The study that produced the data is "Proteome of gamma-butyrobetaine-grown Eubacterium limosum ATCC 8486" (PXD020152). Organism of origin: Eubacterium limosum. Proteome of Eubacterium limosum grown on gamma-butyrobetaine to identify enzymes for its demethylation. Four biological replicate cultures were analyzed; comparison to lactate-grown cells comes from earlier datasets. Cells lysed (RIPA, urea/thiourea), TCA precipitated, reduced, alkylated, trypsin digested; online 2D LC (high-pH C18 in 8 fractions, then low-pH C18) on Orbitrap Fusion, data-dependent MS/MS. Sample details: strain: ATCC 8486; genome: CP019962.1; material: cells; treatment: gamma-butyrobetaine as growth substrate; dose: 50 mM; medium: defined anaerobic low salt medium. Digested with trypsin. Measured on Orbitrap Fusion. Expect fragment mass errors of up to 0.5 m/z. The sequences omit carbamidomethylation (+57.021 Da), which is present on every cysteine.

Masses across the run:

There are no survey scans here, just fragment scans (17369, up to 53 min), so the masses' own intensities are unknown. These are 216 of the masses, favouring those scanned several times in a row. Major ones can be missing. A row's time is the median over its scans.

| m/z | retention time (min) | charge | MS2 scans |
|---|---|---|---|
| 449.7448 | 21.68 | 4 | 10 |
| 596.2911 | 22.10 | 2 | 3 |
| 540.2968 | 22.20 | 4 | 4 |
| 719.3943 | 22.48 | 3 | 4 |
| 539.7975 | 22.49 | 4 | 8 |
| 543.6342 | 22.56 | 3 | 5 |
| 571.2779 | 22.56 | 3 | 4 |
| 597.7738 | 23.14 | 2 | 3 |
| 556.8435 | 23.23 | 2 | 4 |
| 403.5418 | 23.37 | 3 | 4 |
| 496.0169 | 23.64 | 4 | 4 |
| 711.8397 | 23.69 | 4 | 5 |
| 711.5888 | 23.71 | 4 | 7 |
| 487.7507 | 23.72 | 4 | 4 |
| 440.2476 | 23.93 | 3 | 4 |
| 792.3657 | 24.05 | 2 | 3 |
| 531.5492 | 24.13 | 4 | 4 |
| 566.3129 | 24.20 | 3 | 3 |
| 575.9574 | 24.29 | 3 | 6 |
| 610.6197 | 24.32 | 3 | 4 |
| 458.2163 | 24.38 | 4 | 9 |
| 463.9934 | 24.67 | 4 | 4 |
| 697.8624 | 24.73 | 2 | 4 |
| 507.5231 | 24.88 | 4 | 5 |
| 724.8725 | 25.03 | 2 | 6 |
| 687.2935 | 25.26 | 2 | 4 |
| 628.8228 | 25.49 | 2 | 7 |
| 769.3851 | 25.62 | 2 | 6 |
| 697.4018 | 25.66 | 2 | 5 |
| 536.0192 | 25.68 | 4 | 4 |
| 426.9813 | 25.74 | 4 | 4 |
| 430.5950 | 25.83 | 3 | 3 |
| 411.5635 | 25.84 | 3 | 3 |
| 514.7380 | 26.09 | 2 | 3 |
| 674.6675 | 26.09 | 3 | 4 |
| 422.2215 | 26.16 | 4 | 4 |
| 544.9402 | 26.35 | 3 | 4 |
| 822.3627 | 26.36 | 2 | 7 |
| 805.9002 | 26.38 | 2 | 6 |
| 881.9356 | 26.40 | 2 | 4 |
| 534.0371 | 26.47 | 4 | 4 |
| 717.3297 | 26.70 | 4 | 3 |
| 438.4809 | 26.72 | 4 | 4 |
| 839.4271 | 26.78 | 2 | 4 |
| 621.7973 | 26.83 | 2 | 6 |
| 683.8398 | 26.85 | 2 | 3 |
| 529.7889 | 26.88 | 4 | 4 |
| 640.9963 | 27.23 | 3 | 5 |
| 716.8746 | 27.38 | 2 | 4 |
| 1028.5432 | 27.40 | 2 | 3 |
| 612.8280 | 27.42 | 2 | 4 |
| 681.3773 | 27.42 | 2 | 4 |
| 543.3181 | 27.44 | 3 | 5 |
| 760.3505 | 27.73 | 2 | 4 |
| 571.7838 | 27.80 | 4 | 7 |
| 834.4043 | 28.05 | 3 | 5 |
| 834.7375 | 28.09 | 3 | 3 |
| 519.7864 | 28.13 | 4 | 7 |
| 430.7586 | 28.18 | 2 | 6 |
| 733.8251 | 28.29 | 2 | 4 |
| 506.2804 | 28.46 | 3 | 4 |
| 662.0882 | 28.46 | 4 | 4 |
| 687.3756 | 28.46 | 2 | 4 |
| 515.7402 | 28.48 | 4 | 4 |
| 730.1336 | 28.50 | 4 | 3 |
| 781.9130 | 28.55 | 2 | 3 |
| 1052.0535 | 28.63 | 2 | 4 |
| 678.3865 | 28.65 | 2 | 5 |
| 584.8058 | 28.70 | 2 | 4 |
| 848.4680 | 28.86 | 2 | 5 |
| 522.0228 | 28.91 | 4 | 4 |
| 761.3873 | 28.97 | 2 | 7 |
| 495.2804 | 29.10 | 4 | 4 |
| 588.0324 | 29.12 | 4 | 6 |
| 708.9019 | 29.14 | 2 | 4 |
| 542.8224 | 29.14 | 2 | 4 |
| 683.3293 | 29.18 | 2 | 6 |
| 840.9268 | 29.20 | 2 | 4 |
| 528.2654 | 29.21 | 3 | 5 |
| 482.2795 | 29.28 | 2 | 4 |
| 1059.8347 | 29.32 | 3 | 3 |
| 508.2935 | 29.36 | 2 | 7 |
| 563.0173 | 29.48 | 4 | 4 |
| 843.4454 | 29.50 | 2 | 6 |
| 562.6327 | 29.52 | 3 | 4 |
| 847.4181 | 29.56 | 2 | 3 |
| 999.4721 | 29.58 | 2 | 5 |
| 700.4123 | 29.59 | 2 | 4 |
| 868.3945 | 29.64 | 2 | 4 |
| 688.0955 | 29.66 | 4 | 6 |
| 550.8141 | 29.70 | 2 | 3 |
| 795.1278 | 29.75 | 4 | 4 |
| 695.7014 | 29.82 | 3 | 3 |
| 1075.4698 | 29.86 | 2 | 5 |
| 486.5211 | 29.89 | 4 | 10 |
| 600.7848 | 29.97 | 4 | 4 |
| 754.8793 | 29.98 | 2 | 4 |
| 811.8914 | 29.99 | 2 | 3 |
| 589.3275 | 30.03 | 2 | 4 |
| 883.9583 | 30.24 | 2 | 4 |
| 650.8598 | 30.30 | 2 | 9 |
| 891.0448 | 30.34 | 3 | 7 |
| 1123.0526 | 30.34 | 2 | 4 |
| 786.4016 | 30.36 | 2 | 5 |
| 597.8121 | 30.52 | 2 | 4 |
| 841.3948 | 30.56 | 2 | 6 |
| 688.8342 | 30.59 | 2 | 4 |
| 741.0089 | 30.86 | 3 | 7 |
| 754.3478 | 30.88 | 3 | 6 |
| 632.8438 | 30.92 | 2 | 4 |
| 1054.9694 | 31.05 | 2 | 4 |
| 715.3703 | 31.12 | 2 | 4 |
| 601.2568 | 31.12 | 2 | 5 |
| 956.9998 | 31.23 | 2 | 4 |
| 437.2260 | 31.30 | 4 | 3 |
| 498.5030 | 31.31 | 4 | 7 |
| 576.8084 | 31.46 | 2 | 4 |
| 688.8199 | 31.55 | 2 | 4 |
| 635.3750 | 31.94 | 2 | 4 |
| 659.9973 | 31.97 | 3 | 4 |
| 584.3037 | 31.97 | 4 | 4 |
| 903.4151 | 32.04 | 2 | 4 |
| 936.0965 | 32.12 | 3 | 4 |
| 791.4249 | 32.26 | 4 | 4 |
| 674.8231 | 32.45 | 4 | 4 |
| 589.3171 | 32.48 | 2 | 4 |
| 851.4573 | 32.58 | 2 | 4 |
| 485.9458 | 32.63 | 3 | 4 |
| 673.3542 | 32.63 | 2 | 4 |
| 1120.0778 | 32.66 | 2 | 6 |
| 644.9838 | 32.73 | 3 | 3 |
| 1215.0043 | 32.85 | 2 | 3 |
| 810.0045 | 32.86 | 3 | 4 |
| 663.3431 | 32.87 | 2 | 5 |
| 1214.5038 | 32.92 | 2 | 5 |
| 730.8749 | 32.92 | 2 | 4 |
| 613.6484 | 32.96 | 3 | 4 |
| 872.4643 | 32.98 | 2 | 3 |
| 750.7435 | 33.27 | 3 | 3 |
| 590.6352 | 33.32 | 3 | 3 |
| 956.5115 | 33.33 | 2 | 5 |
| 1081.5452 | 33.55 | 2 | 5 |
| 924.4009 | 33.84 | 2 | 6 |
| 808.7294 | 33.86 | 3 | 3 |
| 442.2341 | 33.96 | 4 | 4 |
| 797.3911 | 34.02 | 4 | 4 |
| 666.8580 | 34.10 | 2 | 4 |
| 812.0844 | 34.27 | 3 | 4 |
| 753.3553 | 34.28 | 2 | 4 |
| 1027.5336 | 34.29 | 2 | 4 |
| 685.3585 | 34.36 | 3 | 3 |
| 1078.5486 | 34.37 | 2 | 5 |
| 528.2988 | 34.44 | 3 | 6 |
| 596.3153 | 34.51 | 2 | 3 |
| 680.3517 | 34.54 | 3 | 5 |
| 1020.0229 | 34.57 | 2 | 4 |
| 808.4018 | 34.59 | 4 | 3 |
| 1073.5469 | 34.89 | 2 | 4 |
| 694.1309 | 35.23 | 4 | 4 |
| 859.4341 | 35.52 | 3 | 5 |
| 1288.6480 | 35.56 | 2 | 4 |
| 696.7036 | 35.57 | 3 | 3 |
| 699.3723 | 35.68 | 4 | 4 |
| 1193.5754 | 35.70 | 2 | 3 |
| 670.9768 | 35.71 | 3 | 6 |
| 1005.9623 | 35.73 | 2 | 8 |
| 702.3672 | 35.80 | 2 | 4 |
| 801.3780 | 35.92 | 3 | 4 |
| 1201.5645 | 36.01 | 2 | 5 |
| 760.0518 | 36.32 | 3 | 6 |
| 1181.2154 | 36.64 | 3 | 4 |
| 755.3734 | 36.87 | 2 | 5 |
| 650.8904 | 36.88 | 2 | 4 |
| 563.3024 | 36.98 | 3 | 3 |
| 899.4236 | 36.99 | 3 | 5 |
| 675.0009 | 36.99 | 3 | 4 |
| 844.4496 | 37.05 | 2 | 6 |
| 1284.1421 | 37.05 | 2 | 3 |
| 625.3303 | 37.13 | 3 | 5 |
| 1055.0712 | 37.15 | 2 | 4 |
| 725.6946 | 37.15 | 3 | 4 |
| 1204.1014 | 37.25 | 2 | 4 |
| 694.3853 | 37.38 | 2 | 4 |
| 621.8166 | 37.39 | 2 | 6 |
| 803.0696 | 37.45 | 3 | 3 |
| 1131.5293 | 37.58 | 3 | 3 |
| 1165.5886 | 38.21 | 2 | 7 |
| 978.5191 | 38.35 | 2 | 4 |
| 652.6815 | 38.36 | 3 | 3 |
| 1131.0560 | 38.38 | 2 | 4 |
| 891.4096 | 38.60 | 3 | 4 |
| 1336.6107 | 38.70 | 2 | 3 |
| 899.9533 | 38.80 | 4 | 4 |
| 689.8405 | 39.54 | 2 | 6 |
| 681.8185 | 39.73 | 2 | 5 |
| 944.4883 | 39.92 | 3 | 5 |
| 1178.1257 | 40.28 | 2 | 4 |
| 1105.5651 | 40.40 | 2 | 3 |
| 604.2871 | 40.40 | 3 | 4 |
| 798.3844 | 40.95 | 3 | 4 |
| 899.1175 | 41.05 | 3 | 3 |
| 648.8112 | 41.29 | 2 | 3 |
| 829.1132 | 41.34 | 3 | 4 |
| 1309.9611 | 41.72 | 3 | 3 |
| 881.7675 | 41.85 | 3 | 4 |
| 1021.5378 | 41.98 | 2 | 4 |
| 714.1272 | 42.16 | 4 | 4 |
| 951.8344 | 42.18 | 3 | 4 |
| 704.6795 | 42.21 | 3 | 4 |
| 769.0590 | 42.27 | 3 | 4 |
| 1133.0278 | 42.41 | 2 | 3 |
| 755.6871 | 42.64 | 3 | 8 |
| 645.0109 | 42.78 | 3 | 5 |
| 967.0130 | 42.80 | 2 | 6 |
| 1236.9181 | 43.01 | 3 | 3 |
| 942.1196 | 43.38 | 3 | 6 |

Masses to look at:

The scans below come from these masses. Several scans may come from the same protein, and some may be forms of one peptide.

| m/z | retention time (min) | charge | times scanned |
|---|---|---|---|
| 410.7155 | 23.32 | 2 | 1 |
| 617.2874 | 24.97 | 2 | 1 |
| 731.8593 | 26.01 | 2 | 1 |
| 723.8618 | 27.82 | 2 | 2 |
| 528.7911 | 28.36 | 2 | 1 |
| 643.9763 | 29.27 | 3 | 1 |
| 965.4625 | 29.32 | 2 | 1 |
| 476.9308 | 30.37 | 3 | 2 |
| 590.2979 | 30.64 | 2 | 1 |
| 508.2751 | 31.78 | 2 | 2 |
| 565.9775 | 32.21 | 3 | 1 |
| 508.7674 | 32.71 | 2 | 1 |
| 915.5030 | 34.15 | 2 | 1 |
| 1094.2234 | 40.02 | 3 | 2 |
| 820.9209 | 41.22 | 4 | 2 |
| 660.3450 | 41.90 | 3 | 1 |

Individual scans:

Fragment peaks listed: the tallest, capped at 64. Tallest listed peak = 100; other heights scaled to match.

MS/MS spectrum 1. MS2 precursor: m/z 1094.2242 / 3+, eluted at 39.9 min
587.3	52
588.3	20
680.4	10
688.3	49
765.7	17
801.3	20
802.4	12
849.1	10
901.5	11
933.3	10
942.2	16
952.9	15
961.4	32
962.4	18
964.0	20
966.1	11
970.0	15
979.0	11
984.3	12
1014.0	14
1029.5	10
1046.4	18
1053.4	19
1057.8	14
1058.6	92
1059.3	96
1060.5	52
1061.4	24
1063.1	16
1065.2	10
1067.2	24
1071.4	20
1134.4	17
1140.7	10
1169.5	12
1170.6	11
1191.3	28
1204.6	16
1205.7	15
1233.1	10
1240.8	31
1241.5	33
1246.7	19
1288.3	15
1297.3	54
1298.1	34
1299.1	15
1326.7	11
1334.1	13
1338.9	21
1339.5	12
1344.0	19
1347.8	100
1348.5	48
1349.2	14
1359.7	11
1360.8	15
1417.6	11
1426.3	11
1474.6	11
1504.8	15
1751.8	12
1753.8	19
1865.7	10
Best match: IGHIAEAQILEALGIDYIDESEVLTPADER 90%
From: Pyridoxal 5'-phosphate synthase subunit PdxS (pdxS, A0AAC9W1Z8)
Peak identities: 587.3 (y5), 680.4 (b13(2+)), 688.3 (y6), 765.7 (b15(2+)), 801.3 (y7), 933.3 (y16(2+) or b9), 961.4 (y17(2+) or b18(2+)), 1029.5 (y9), 1046.4 (b10), 1053.4 (y19(2+)), 1191.3 (b22(2+)), 1240.8 (b23(2+)), 1246.7 (b12), 1288.3 (b24-18(2+)), 1297.3 (b24(2+)), 1338.9 (b25-18(2+)), 1347.8 (b25(2+)), 1359.7 (b13), 1360.8 (y12), 1751.8 (y15)

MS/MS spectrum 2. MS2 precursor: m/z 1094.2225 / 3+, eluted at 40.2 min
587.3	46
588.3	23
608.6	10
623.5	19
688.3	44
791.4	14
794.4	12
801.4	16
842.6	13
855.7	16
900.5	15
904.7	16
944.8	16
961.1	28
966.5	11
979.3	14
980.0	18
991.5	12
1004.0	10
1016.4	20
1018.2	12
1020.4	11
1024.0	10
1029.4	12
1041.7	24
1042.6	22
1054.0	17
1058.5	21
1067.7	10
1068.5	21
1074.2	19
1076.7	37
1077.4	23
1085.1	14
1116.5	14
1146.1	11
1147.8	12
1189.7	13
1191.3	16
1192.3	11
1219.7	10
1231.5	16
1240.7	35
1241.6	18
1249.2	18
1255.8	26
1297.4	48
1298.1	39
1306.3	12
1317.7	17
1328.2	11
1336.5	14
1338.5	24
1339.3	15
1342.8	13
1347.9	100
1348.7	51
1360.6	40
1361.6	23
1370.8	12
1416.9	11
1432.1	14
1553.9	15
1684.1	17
The same precursor as scan 1 and at about the same time. The peaks in common include that scan's b23(2+), b24(2+), b25(2+), y5, y6, y7, y9 and y12.
Best match: IGHIAEAQILEALGIDYIDESEVLTPADER 99%
From: Pyridoxal 5'-phosphate synthase subunit PdxS (pdxS, A0AAC9W1Z8)
Peak identities: 587.3 (y5), 588.3 (y5 isotope), 688.3 (y6), 801.4 (y7), 900.5 (y8), 904.7 (b17(2+)), 961.1 (b18(2+)), 1018.2 (y18(2+)), 1029.4 (y9), 1054.0 (y19(2+)), 1074.2 (b20-18(2+)), 1116.5 (y10), 1191.3 (b22(2+)), 1231.5 (y22(2+) or b23-18(2+)), 1240.7 (b23(2+)), 1297.4 (b24(2+)), 1342.8 (b13-17 or y12-18), 1347.9 (b25(2+)), 1360.6 (y12), 1361.6 (y12 isotope), 1416.9 (b14), 1432.1 (b27(2+)), 1553.9 (b29(2+))

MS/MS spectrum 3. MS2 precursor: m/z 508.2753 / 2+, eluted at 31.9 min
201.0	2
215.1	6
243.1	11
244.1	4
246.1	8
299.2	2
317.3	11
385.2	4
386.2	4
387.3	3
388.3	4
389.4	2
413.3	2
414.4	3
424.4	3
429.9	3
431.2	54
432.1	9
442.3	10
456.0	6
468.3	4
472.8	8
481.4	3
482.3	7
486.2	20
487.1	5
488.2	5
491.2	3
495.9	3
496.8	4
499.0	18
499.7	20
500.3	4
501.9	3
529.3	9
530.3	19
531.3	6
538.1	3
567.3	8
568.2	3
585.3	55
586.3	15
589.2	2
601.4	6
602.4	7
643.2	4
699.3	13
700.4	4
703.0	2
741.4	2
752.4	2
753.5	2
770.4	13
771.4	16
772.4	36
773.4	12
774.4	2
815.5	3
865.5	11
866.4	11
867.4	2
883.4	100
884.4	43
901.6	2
Best match: TVGDIVNALN 99%
From: Acyl carrier protein (acpP, A0AAC9QW15)
Peak identities: 201.0 (b2), 246.1 (y2), 317.3 (y3), 431.2 (y4), 432.1 (y4 isotope), 468.3 (b5-18), 486.2 (b5), 487.1 (b5 isotope), 499.0 (parent-18(2+)), 530.3 (y5), 531.3 (y5 isotope), 567.3 (b6-18), 568.2 (b6-18 isotope), 585.3 (b6), 586.3 (b6 isotope), 643.2 (y6), 699.3 (b7), 700.4 (b7 isotope), 752.4 (b8-18), 770.4 (b8), 815.5 (y8), 865.5 (b9-18), 883.4 (b9), 884.4 (b9 isotope)

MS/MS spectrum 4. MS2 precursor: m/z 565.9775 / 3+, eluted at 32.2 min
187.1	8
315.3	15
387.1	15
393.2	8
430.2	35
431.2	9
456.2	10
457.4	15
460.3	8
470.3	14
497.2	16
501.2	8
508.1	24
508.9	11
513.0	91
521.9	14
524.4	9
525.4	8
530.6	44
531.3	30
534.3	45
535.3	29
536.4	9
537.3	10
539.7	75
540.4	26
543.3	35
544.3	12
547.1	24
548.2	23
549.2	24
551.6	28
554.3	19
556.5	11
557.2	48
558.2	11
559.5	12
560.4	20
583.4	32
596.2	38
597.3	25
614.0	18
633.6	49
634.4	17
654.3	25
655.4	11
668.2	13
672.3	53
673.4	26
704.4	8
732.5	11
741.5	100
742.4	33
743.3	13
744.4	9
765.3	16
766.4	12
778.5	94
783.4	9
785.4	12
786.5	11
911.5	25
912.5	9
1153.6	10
Best match: VQEIIAEQLELDPAK 99%
From: Acyl carrier protein (acpP, A0AAC9QW15)
Peak identities: 315.3 (y3), 393.2 (y7(2+)), 430.2 (y4), 431.2 (y4 isotope), 456.2 (b8(2+)), 457.4 (y8(2+)), 470.3 (b4), 513.0 (b9(2+)), 521.9 (y9(2+)), 543.3 (y5), 544.3 (y5 isotope), 557.2 (y10(2+)), 583.4 (b5), 614.0 (y11(2+)), 633.6 (b11(2+)), 654.3 (b6 or y6-18), 672.3 (y6), 673.4 (y6 isotope), 783.4 (b7), 785.4 (y7), 911.5 (b8), 912.5 (b8 isotope), 1153.6 (b10)

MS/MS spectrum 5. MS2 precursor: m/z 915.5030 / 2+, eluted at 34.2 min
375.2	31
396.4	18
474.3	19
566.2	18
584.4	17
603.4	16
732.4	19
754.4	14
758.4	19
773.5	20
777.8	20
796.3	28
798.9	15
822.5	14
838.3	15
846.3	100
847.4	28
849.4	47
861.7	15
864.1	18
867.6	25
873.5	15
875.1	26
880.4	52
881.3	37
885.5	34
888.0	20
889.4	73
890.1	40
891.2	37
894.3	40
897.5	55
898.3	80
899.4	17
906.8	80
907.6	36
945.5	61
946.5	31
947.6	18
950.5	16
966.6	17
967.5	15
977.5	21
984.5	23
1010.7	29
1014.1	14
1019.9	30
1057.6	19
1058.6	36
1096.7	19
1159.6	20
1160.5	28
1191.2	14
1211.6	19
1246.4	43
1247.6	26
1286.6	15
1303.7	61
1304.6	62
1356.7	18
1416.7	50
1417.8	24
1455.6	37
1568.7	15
Best match: SVGAVIGSTLVNEEVLSR 99%
From: DUF445 family protein (PTZ04_08065, A0ABT5UMR6)
Peak identities: 375.2 (y3), 474.3 (y4), 584.4 (b7), 603.4 (y5), 732.4 (y6), 754.4 (b9-18), 758.4 (y14(2+)), 822.5 (y16(2+)), 846.3 (y7), 847.4 (y7 isotope), 885.5 (b10), 906.8 (parent-18(2+)), 945.5 (y8), 946.5 (y8 isotope), 966.6 (b11-18), 984.5 (b11), 1058.6 (y9), 1159.6 (y10), 1286.6 (y12-17), 1303.7 (y12), 1304.6 (y12 isotope), 1356.7 (b14), 1416.7 (y13), 1417.8 (y13 isotope), 1455.6 (b15)

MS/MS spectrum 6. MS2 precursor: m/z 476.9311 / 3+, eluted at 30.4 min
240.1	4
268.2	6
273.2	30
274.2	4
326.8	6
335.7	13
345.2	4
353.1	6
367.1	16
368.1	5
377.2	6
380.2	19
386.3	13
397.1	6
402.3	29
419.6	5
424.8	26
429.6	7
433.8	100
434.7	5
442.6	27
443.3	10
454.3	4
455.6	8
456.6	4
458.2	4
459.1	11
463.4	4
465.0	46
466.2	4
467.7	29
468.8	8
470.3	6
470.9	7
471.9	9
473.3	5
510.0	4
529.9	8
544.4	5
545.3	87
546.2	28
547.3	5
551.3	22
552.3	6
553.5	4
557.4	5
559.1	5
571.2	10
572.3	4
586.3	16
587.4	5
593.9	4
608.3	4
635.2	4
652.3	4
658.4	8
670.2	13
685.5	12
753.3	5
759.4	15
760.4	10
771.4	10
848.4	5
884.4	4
Best match: EIQEAVTIPVMAK 99%
From: Pyridoxal 5'-phosphate synthase subunit PdxS (pdxS, A0AAC9W1Z8)
Peak identities: 273.2 (y5(2+)), 335.7 (b6(2+)), 353.1 (b3-18), 380.2 (y7(2+)), 386.3 (b7(2+)), 433.8 (b8-18(2+)), 442.6 (b8(2+)), 465.0 (y9(2+)), 529.9 (y10(2+)), 545.3 (y5), 546.2 (y5 isotope), 571.2 (b5), 572.3 (b5 isotope), 593.9 (y11(2+)), 652.3 (b6-18), 658.4 (y6), 670.2 (b6), 753.3 (b7-18), 759.4 (y7), 771.4 (b7), 884.4 (b8)

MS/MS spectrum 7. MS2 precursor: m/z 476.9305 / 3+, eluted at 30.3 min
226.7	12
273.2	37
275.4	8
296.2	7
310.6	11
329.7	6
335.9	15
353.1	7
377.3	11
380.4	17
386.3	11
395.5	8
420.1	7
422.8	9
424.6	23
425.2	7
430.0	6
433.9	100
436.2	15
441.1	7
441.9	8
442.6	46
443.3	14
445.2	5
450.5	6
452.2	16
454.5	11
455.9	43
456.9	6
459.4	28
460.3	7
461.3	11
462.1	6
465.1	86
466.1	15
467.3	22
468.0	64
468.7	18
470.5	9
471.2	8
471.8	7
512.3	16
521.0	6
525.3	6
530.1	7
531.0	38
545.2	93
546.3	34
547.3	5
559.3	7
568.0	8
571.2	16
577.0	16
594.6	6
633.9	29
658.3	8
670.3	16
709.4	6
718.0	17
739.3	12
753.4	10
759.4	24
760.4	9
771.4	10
The same precursor as scan 6 and at about the same time. The peaks in common include that scan's b7(2+), b8(2+), y5, y5(2+), y6, y7, y7(2+) and y9(2+).
Best match: EIQEAVTIPVMAK 99%
From: Pyridoxal 5'-phosphate synthase subunit PdxS (pdxS, A0AAC9W1Z8)
Peak identities: 273.2 (y5(2+)), 329.7 (y6(2+)), 335.9 (b6(2+)), 353.1 (b3-18), 377.3 (b7-18(2+)), 380.4 (y7(2+)), 386.3 (b7(2+)), 433.9 (b8-18(2+)), 442.6 (b8(2+)), 465.1 (y9(2+)), 545.2 (y5), 546.3 (y5 isotope), 571.2 (b5), 658.3 (y6), 670.3 (b6), 759.4 (y7), 760.4 (y7 isotope), 771.4 (b7)

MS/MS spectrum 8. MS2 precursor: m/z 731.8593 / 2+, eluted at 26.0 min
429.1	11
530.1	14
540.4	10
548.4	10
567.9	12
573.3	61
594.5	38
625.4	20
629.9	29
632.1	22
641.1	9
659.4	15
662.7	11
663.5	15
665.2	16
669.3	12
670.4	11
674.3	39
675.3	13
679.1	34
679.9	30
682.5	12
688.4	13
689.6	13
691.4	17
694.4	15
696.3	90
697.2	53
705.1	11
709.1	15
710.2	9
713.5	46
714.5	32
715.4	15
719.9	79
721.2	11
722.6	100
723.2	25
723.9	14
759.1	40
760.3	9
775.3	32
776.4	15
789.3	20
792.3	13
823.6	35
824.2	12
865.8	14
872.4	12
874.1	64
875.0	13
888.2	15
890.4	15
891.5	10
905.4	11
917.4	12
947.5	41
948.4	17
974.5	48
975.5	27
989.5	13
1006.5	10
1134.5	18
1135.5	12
Best match: GGVIM[Oxidation]DVTTPEEAK 99%
From: Pyridoxal 5'-phosphate synthase subunit PdxS (pdxS, A0AAC9W1Z8)
Peak identities: 573.3 (y5), 625.4 (y11(2+)), 674.3 (y6), 675.3 (y6 isotope), 688.4 (b7), 722.6 (parent-18(2+)), 775.3 (y7), 776.4 (y7 isotope), 789.3 (b8), 872.4 (b9-18), 874.1 (y8), 875.0 (y8 isotope), 890.4 (b9), 891.5 (b9 isotope), 989.5 (y9)

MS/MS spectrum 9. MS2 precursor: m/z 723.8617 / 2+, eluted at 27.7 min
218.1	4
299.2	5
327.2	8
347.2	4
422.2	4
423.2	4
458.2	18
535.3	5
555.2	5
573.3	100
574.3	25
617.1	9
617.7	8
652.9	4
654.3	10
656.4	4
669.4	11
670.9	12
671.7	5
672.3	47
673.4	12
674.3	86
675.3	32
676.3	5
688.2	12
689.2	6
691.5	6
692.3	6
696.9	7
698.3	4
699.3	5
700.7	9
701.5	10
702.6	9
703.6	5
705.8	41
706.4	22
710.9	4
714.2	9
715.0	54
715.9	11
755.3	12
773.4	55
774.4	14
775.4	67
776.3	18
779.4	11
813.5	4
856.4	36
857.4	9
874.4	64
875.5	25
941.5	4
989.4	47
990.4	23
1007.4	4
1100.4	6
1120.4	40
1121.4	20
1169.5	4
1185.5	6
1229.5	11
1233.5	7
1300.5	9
Relative to scan 8, this peptide measures about 16.00 Da lighter. Recurring here: scan 8's y6, y7 and y9. Moved by the same mass, divided by the ion's charge: scan 8's b7 to 672.3, b8 to 773.4, y11(2+) to 617.1.
Best match: GGVIMDVTTPEEAK 99%
From: Pyridoxal 5'-phosphate synthase subunit PdxS (pdxS, A0AAC9W1Z8)
Peak identities: 218.1 (y2), 299.2 (a4), 327.2 (b4), 347.2 (y3), 458.2 (b5), 573.3 (y5 or b6), 617.1 (y11(2+)), 654.3 (b7-18), 656.4 (y6-18), 672.3 (b7), 673.4 (b7 isotope), 674.3 (y6), 675.3 (y6 isotope), 715.0 (parent-18(2+)), 755.3 (b8-18), 773.4 (b8), 774.4 (b8 isotope), 775.4 (y7), 776.3 (y7 isotope), 856.4 (b9-18), 874.4 (y8 or b9), 989.4 (y9), 990.4 (y9 isotope), 1100.4 (b11), 1120.4 (y10), 1121.4 (y10 isotope), 1229.5 (b12), 1233.5 (y11), 1300.5 (b13)

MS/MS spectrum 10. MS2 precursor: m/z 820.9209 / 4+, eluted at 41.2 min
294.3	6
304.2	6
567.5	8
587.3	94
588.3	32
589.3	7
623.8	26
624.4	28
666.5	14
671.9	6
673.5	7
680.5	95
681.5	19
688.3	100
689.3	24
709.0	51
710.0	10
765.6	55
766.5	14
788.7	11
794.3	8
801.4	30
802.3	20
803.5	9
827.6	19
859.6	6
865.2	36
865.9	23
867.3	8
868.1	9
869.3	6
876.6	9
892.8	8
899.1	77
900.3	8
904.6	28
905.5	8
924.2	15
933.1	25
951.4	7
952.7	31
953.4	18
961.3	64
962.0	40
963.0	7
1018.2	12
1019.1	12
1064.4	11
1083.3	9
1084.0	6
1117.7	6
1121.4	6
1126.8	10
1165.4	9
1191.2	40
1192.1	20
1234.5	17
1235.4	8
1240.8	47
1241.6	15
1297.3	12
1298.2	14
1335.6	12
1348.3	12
The same neutral mass as scan 1, at another charge. Shared peaks include scan 1's b13(2+), b15(2+), b22(2+), b23(2+), b24(2+), y5, y6 and y7.
Best match: IGHIAEAQILEALGIDYIDESEVLTPADER 99%
From: Pyridoxal 5'-phosphate synthase subunit PdxS (pdxS, A0AAC9W1Z8)
Peak identities: 294.3 (y5(2+)), 304.2 (y2), 587.3 (y5), 588.3 (y5 isotope), 680.5 (b13(2+)), 688.3 (y6), 689.3 (y6 isotope), 709.0 (b14(2+)), 765.6 (b15(2+)), 801.4 (y7), 867.3 (y15-18(2+)), 876.6 (y15(2+)), 904.6 (b17(2+)), 933.1 (y16(2+)), 961.3 (b18(2+) or y17(2+)), 1018.2 (y18(2+)), 1083.3 (b20(2+)), 1117.7 (b21-18(2+)), 1126.8 (b21(2+)), 1191.2 (b22(2+)), 1240.8 (b23(2+)), 1297.3 (b24(2+))

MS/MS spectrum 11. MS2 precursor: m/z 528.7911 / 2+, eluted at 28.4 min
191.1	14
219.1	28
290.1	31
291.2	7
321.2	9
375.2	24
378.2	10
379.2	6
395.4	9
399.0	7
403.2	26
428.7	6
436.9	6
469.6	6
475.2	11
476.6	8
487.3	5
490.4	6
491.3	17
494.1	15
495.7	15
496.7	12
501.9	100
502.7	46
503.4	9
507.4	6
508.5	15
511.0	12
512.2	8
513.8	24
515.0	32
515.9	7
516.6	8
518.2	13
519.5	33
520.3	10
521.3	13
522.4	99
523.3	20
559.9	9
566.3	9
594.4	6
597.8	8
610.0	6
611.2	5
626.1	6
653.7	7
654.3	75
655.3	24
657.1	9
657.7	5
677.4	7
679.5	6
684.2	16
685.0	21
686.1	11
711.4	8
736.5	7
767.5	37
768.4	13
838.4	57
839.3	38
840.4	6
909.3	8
Best match: FAAIYIGSSK 99%
From: Exopolyphosphatase (B2M23_02025, A0AAC9QRM2)
Peak identities: 191.1 (a2), 219.1 (b2), 290.1 (b3), 321.2 (y3), 375.2 (a4 or y7-18(2+)), 378.2 (y4), 403.2 (b4), 491.3 (y5), 519.5 (parent-18(2+)), 566.3 (b5), 654.3 (y6), 655.3 (y6 isotope), 736.5 (b7), 767.5 (y7), 768.4 (y7 isotope), 838.4 (y8), 839.3 (y8 isotope)

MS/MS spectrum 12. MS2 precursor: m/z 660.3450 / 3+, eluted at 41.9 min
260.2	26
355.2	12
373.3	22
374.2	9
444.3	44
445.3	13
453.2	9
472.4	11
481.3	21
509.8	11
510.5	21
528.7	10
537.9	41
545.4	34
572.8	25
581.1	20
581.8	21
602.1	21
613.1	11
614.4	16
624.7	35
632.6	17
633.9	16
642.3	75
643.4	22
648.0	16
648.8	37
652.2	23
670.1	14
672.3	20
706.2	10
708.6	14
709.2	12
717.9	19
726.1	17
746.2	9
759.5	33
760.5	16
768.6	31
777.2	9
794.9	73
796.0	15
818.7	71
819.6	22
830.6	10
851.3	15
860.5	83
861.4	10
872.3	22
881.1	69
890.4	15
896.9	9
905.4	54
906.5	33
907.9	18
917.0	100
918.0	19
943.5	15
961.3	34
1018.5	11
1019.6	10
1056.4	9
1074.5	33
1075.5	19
Best match: SMTAEEQLAISCLTAILK 99%
From: Exopolyphosphatase (B2M23_02025, A0AAC9QRM2)
Peak identities: 260.2 (y2), 373.3 (y3), 444.3 (y4), 445.3 (y4 isotope), 453.2 (y8(2+)), 472.4 (b9-18(2+)), 481.3 (b9(2+)), 509.8 (y9(2+)), 528.7 (b10-18(2+)), 537.9 (b10(2+)), 545.4 (y5), 581.8 (b11(2+)), 602.1 (y11(2+)), 717.9 (b13(2+)), 759.5 (b14-18(2+)), 768.6 (b14(2+)), 777.2 (b7), 794.9 (y14(2+)), 830.6 (y15(2+)), 860.5 (b16(2+)), 881.1 (y16(2+)), 890.4 (b8), 905.4 (y8), 906.5 (y8 isotope), 917.0 (b17(2+)), 961.3 (b9), 1018.5 (y9), 1074.5 (b10), 1075.5 (b10 isotope)

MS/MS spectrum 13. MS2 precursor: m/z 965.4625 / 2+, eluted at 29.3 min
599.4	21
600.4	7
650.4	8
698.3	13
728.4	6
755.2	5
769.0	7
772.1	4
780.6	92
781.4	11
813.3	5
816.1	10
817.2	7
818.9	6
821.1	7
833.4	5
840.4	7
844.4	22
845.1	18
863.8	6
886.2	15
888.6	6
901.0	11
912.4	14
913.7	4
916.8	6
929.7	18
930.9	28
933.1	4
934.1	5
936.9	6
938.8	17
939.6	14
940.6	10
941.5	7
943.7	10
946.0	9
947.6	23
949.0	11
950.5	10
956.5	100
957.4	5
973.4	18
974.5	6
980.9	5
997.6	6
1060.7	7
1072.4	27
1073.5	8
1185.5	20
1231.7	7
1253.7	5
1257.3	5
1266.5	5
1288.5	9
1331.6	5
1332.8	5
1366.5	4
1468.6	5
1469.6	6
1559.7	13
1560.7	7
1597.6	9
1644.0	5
Best match: EIGAPYNLVCDVHETGR 99%
From: Pyridoxal 5'-phosphate synthase subunit PdxS (pdxS, A0AAC9W1Z8)
Peak identities: 599.4 (y5), 600.4 (y5 isotope), 650.4 (y11(2+)), 698.3 (y6), 728.4 (b7-17), 780.6 (y13(2+)), 813.3 (y7), 816.1 (y14(2+)), 840.4 (b8-18), 844.4 (y15(2+)), 901.0 (y16(2+)), 956.5 (parent-18(2+)), 973.4 (y8), 974.5 (y8 isotope), 1072.4 (y9), 1073.5 (y9 isotope), 1185.5 (y10), 1331.6 (b12), 1468.6 (b13), 1559.7 (y13), 1560.7 (y13 isotope), 1597.6 (b14)

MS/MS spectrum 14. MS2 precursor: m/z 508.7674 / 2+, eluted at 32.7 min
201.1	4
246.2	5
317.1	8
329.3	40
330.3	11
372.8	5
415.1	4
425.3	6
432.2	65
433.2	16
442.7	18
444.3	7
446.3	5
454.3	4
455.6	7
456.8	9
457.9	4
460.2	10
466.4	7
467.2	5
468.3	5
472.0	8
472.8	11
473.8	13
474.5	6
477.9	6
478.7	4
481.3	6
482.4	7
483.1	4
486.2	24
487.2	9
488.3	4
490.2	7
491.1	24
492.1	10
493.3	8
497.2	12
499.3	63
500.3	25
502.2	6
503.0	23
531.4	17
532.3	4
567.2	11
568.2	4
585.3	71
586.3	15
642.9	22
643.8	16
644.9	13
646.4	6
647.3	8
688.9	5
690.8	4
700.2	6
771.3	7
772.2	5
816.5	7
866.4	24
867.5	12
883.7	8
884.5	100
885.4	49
Against scan 3, the neutral mass is about 0.98 Da heavier. Recurring here: that scan's b2, b5, b6, y2 and y3.
Best match: TVGDIVN[Deamidated]ALN 99%
From: Acyl carrier protein (acpP, A0AAC9QW15)
Peak identities: 201.1 (b2), 246.2 (y2), 317.1 (y3), 415.1 (y4-17), 432.2 (y4), 433.2 (y4 isotope), 468.3 (b5-18), 486.2 (b5), 487.2 (b5 isotope), 499.3 (parent-18(2+)), 531.4 (y5), 532.3 (y5 isotope), 567.2 (b6-18), 568.2 (b6-18 isotope), 585.3 (b6), 586.3 (b6 isotope), 700.2 (b7), 771.3 (b8), 816.5 (y8), 866.4 (b9-18), 884.5 (b9), 885.4 (b9 isotope)

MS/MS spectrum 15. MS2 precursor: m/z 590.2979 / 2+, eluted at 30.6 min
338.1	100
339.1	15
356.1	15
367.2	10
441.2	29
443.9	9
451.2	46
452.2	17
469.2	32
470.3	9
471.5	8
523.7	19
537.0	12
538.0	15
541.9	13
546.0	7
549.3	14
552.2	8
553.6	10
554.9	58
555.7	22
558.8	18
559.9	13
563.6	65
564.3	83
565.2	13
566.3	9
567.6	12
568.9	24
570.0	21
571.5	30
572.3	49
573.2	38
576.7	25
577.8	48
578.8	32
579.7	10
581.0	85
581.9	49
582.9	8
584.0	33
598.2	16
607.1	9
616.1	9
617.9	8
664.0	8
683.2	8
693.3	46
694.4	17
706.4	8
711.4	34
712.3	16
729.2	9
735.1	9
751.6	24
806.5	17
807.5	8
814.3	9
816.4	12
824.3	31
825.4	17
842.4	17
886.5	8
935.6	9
Best match: EDEIELIYR 99%
From: Exopolyphosphatase (B2M23_02025, A0AAC9QRM2)
Peak identities: 338.1 (y2), 356.1 (b3-18), 451.2 (y3), 452.2 (y3 isotope), 564.3 (y4), 565.2 (y4 isotope), 581.0 (parent-18(2+)), 598.2 (b5-18), 616.1 (b5), 693.3 (y5), 694.4 (y5 isotope), 729.2 (b6), 806.5 (y6), 807.5 (y6 isotope), 824.3 (b7-18), 825.4 (b7-18 isotope), 842.4 (b7), 935.6 (y7)

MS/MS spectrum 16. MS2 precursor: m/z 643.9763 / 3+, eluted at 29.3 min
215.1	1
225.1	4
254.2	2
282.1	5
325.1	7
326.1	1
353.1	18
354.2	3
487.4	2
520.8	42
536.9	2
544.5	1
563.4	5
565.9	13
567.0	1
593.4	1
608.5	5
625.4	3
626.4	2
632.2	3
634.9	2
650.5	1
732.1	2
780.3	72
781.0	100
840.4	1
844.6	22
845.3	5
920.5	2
Best match: EIGAPYNLVCDVHETGR 90%
From: Pyridoxal 5'-phosphate synthase subunit PdxS (pdxS, A0AAC9W1Z8)
Peak identities: 225.1 (b2-18), 282.1 (b3-18), 353.1 (b4-18), 354.2 (b4-18 isotope), 487.4 (y8(2+)), 520.8 (y13(3+)), 536.9 (y9(2+)), 563.4 (y15(3+)), 780.3 (y13(2+)), 844.6 (y15(2+))

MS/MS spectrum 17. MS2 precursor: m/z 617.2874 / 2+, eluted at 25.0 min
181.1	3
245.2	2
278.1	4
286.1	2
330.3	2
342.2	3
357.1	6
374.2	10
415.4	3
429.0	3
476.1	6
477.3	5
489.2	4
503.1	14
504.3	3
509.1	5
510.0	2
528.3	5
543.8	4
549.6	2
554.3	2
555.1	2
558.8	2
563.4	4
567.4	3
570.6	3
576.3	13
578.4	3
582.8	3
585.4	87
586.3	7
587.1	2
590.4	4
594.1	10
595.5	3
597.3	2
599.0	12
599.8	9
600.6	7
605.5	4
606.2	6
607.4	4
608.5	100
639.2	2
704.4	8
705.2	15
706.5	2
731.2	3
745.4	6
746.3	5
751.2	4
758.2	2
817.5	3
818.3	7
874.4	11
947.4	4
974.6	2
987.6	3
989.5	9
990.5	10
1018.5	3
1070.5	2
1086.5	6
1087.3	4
Best match: M[Oxidation]PDEELENIK 99%
From: Acyl carrier protein (acpP, A0AAC9QW15)
Peak identities: 245.2 (b2), 342.2 (b3-18), 374.2 (y3), 489.2 (b4), 503.1 (y4), 504.3 (y4 isotope), 543.8 (y9(2+)), 608.5 (parent-18(2+)), 731.2 (b6), 745.4 (y6), 874.4 (y7), 989.5 (y8), 1070.5 (b9-17), 1086.5 (y9)

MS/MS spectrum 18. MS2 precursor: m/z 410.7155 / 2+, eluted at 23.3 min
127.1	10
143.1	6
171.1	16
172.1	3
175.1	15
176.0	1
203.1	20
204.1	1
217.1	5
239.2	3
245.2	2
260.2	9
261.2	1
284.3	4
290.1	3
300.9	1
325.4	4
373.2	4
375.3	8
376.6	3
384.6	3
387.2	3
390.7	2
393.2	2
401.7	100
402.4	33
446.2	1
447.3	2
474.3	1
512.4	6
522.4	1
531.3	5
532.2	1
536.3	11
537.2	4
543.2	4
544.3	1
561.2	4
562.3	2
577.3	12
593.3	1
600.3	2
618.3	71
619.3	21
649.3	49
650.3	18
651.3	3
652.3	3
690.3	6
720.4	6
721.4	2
Best match: AMSGVDLK 99%
From: Pyridoxal 5'-phosphate synthase subunit PdxS (pdxS, A0AAC9W1Z8)
Peak identities: 175.1 (a2), 203.1 (b2), 260.2 (y2), 290.1 (b3), 375.3 (y3 or y7(2+)), 401.7 (parent-18(2+)), 446.2 (b5), 531.3 (y5), 532.2 (y5 isotope), 543.2 (b6-18), 544.3 (b6-18 isotope), 561.2 (b6), 618.3 (y6), 619.3 (y6 isotope)

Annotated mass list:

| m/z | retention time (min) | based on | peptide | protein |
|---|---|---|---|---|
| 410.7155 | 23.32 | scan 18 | AMSGVDLK | pdxS |
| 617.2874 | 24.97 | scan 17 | M[Oxidation]PDEELENIK | acpP |
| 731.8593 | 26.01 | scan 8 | GGVIM[Oxidation]DVTTPEEAK | pdxS |
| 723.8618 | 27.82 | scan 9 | GGVIMDVTTPEEAK | pdxS |
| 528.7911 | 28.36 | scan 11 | FAAIYIGSSK | Exopolyphosphatase (A0AAC9QRM2) |
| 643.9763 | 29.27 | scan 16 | EIGAPYNLVCDVHETGR | pdxS |
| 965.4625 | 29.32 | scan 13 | EIGAPYNLVCDVHETGR | pdxS |
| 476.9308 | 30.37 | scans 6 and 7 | EIQEAVTIPVMAK | pdxS |
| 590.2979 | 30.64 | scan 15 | EDEIELIYR | Exopolyphosphatase (A0AAC9QRM2) |
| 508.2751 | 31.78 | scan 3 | TVGDIVNALN | acpP |
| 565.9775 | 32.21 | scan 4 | VQEIIAEQLELDPAK | acpP |
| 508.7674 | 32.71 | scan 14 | TVGDIVN[Deamidated]ALN | acpP |
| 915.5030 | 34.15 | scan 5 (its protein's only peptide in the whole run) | SVGAVIGSTLVNEEVLSR | DUF445 family protein (A0ABT5UMR6) (rests on one peptide) |
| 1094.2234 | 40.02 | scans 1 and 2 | IGHIAEAQILEALGIDYIDESEVLTPADER | pdxS |
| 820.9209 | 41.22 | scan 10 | IGHIAEAQILEALGIDYIDESEVLTPADER | pdxS |
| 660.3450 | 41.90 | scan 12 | SMTAEEQLAISCLTAILK | Exopolyphosphatase (A0AAC9QRM2) |

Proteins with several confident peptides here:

- Scans 1, 2, 6, 7, 8, 9, 10, 13, 16 and 18: 5 peptides of Pyridoxal 5'-phosphate synthase subunit PdxS (pdxS, A0AAC9W1Z8). These scans cover residues 15-28, 65-77, 80-109, 184-200 and 270-277 of its 290 residues.
- Scans 3, 4, 14 and 17: 3 peptides of Acyl carrier protein (acpP, A0AAC9QW15). These scans cover residues 8-22 and 55-74 of its 74 residues.
- Scans 11, 12 and 15: 3 peptides of Exopolyphosphatase (B2M23_02025, A0AAC9QRM2). These scans cover residues 45-54, 152-160 and 472-489 of its 555 residues.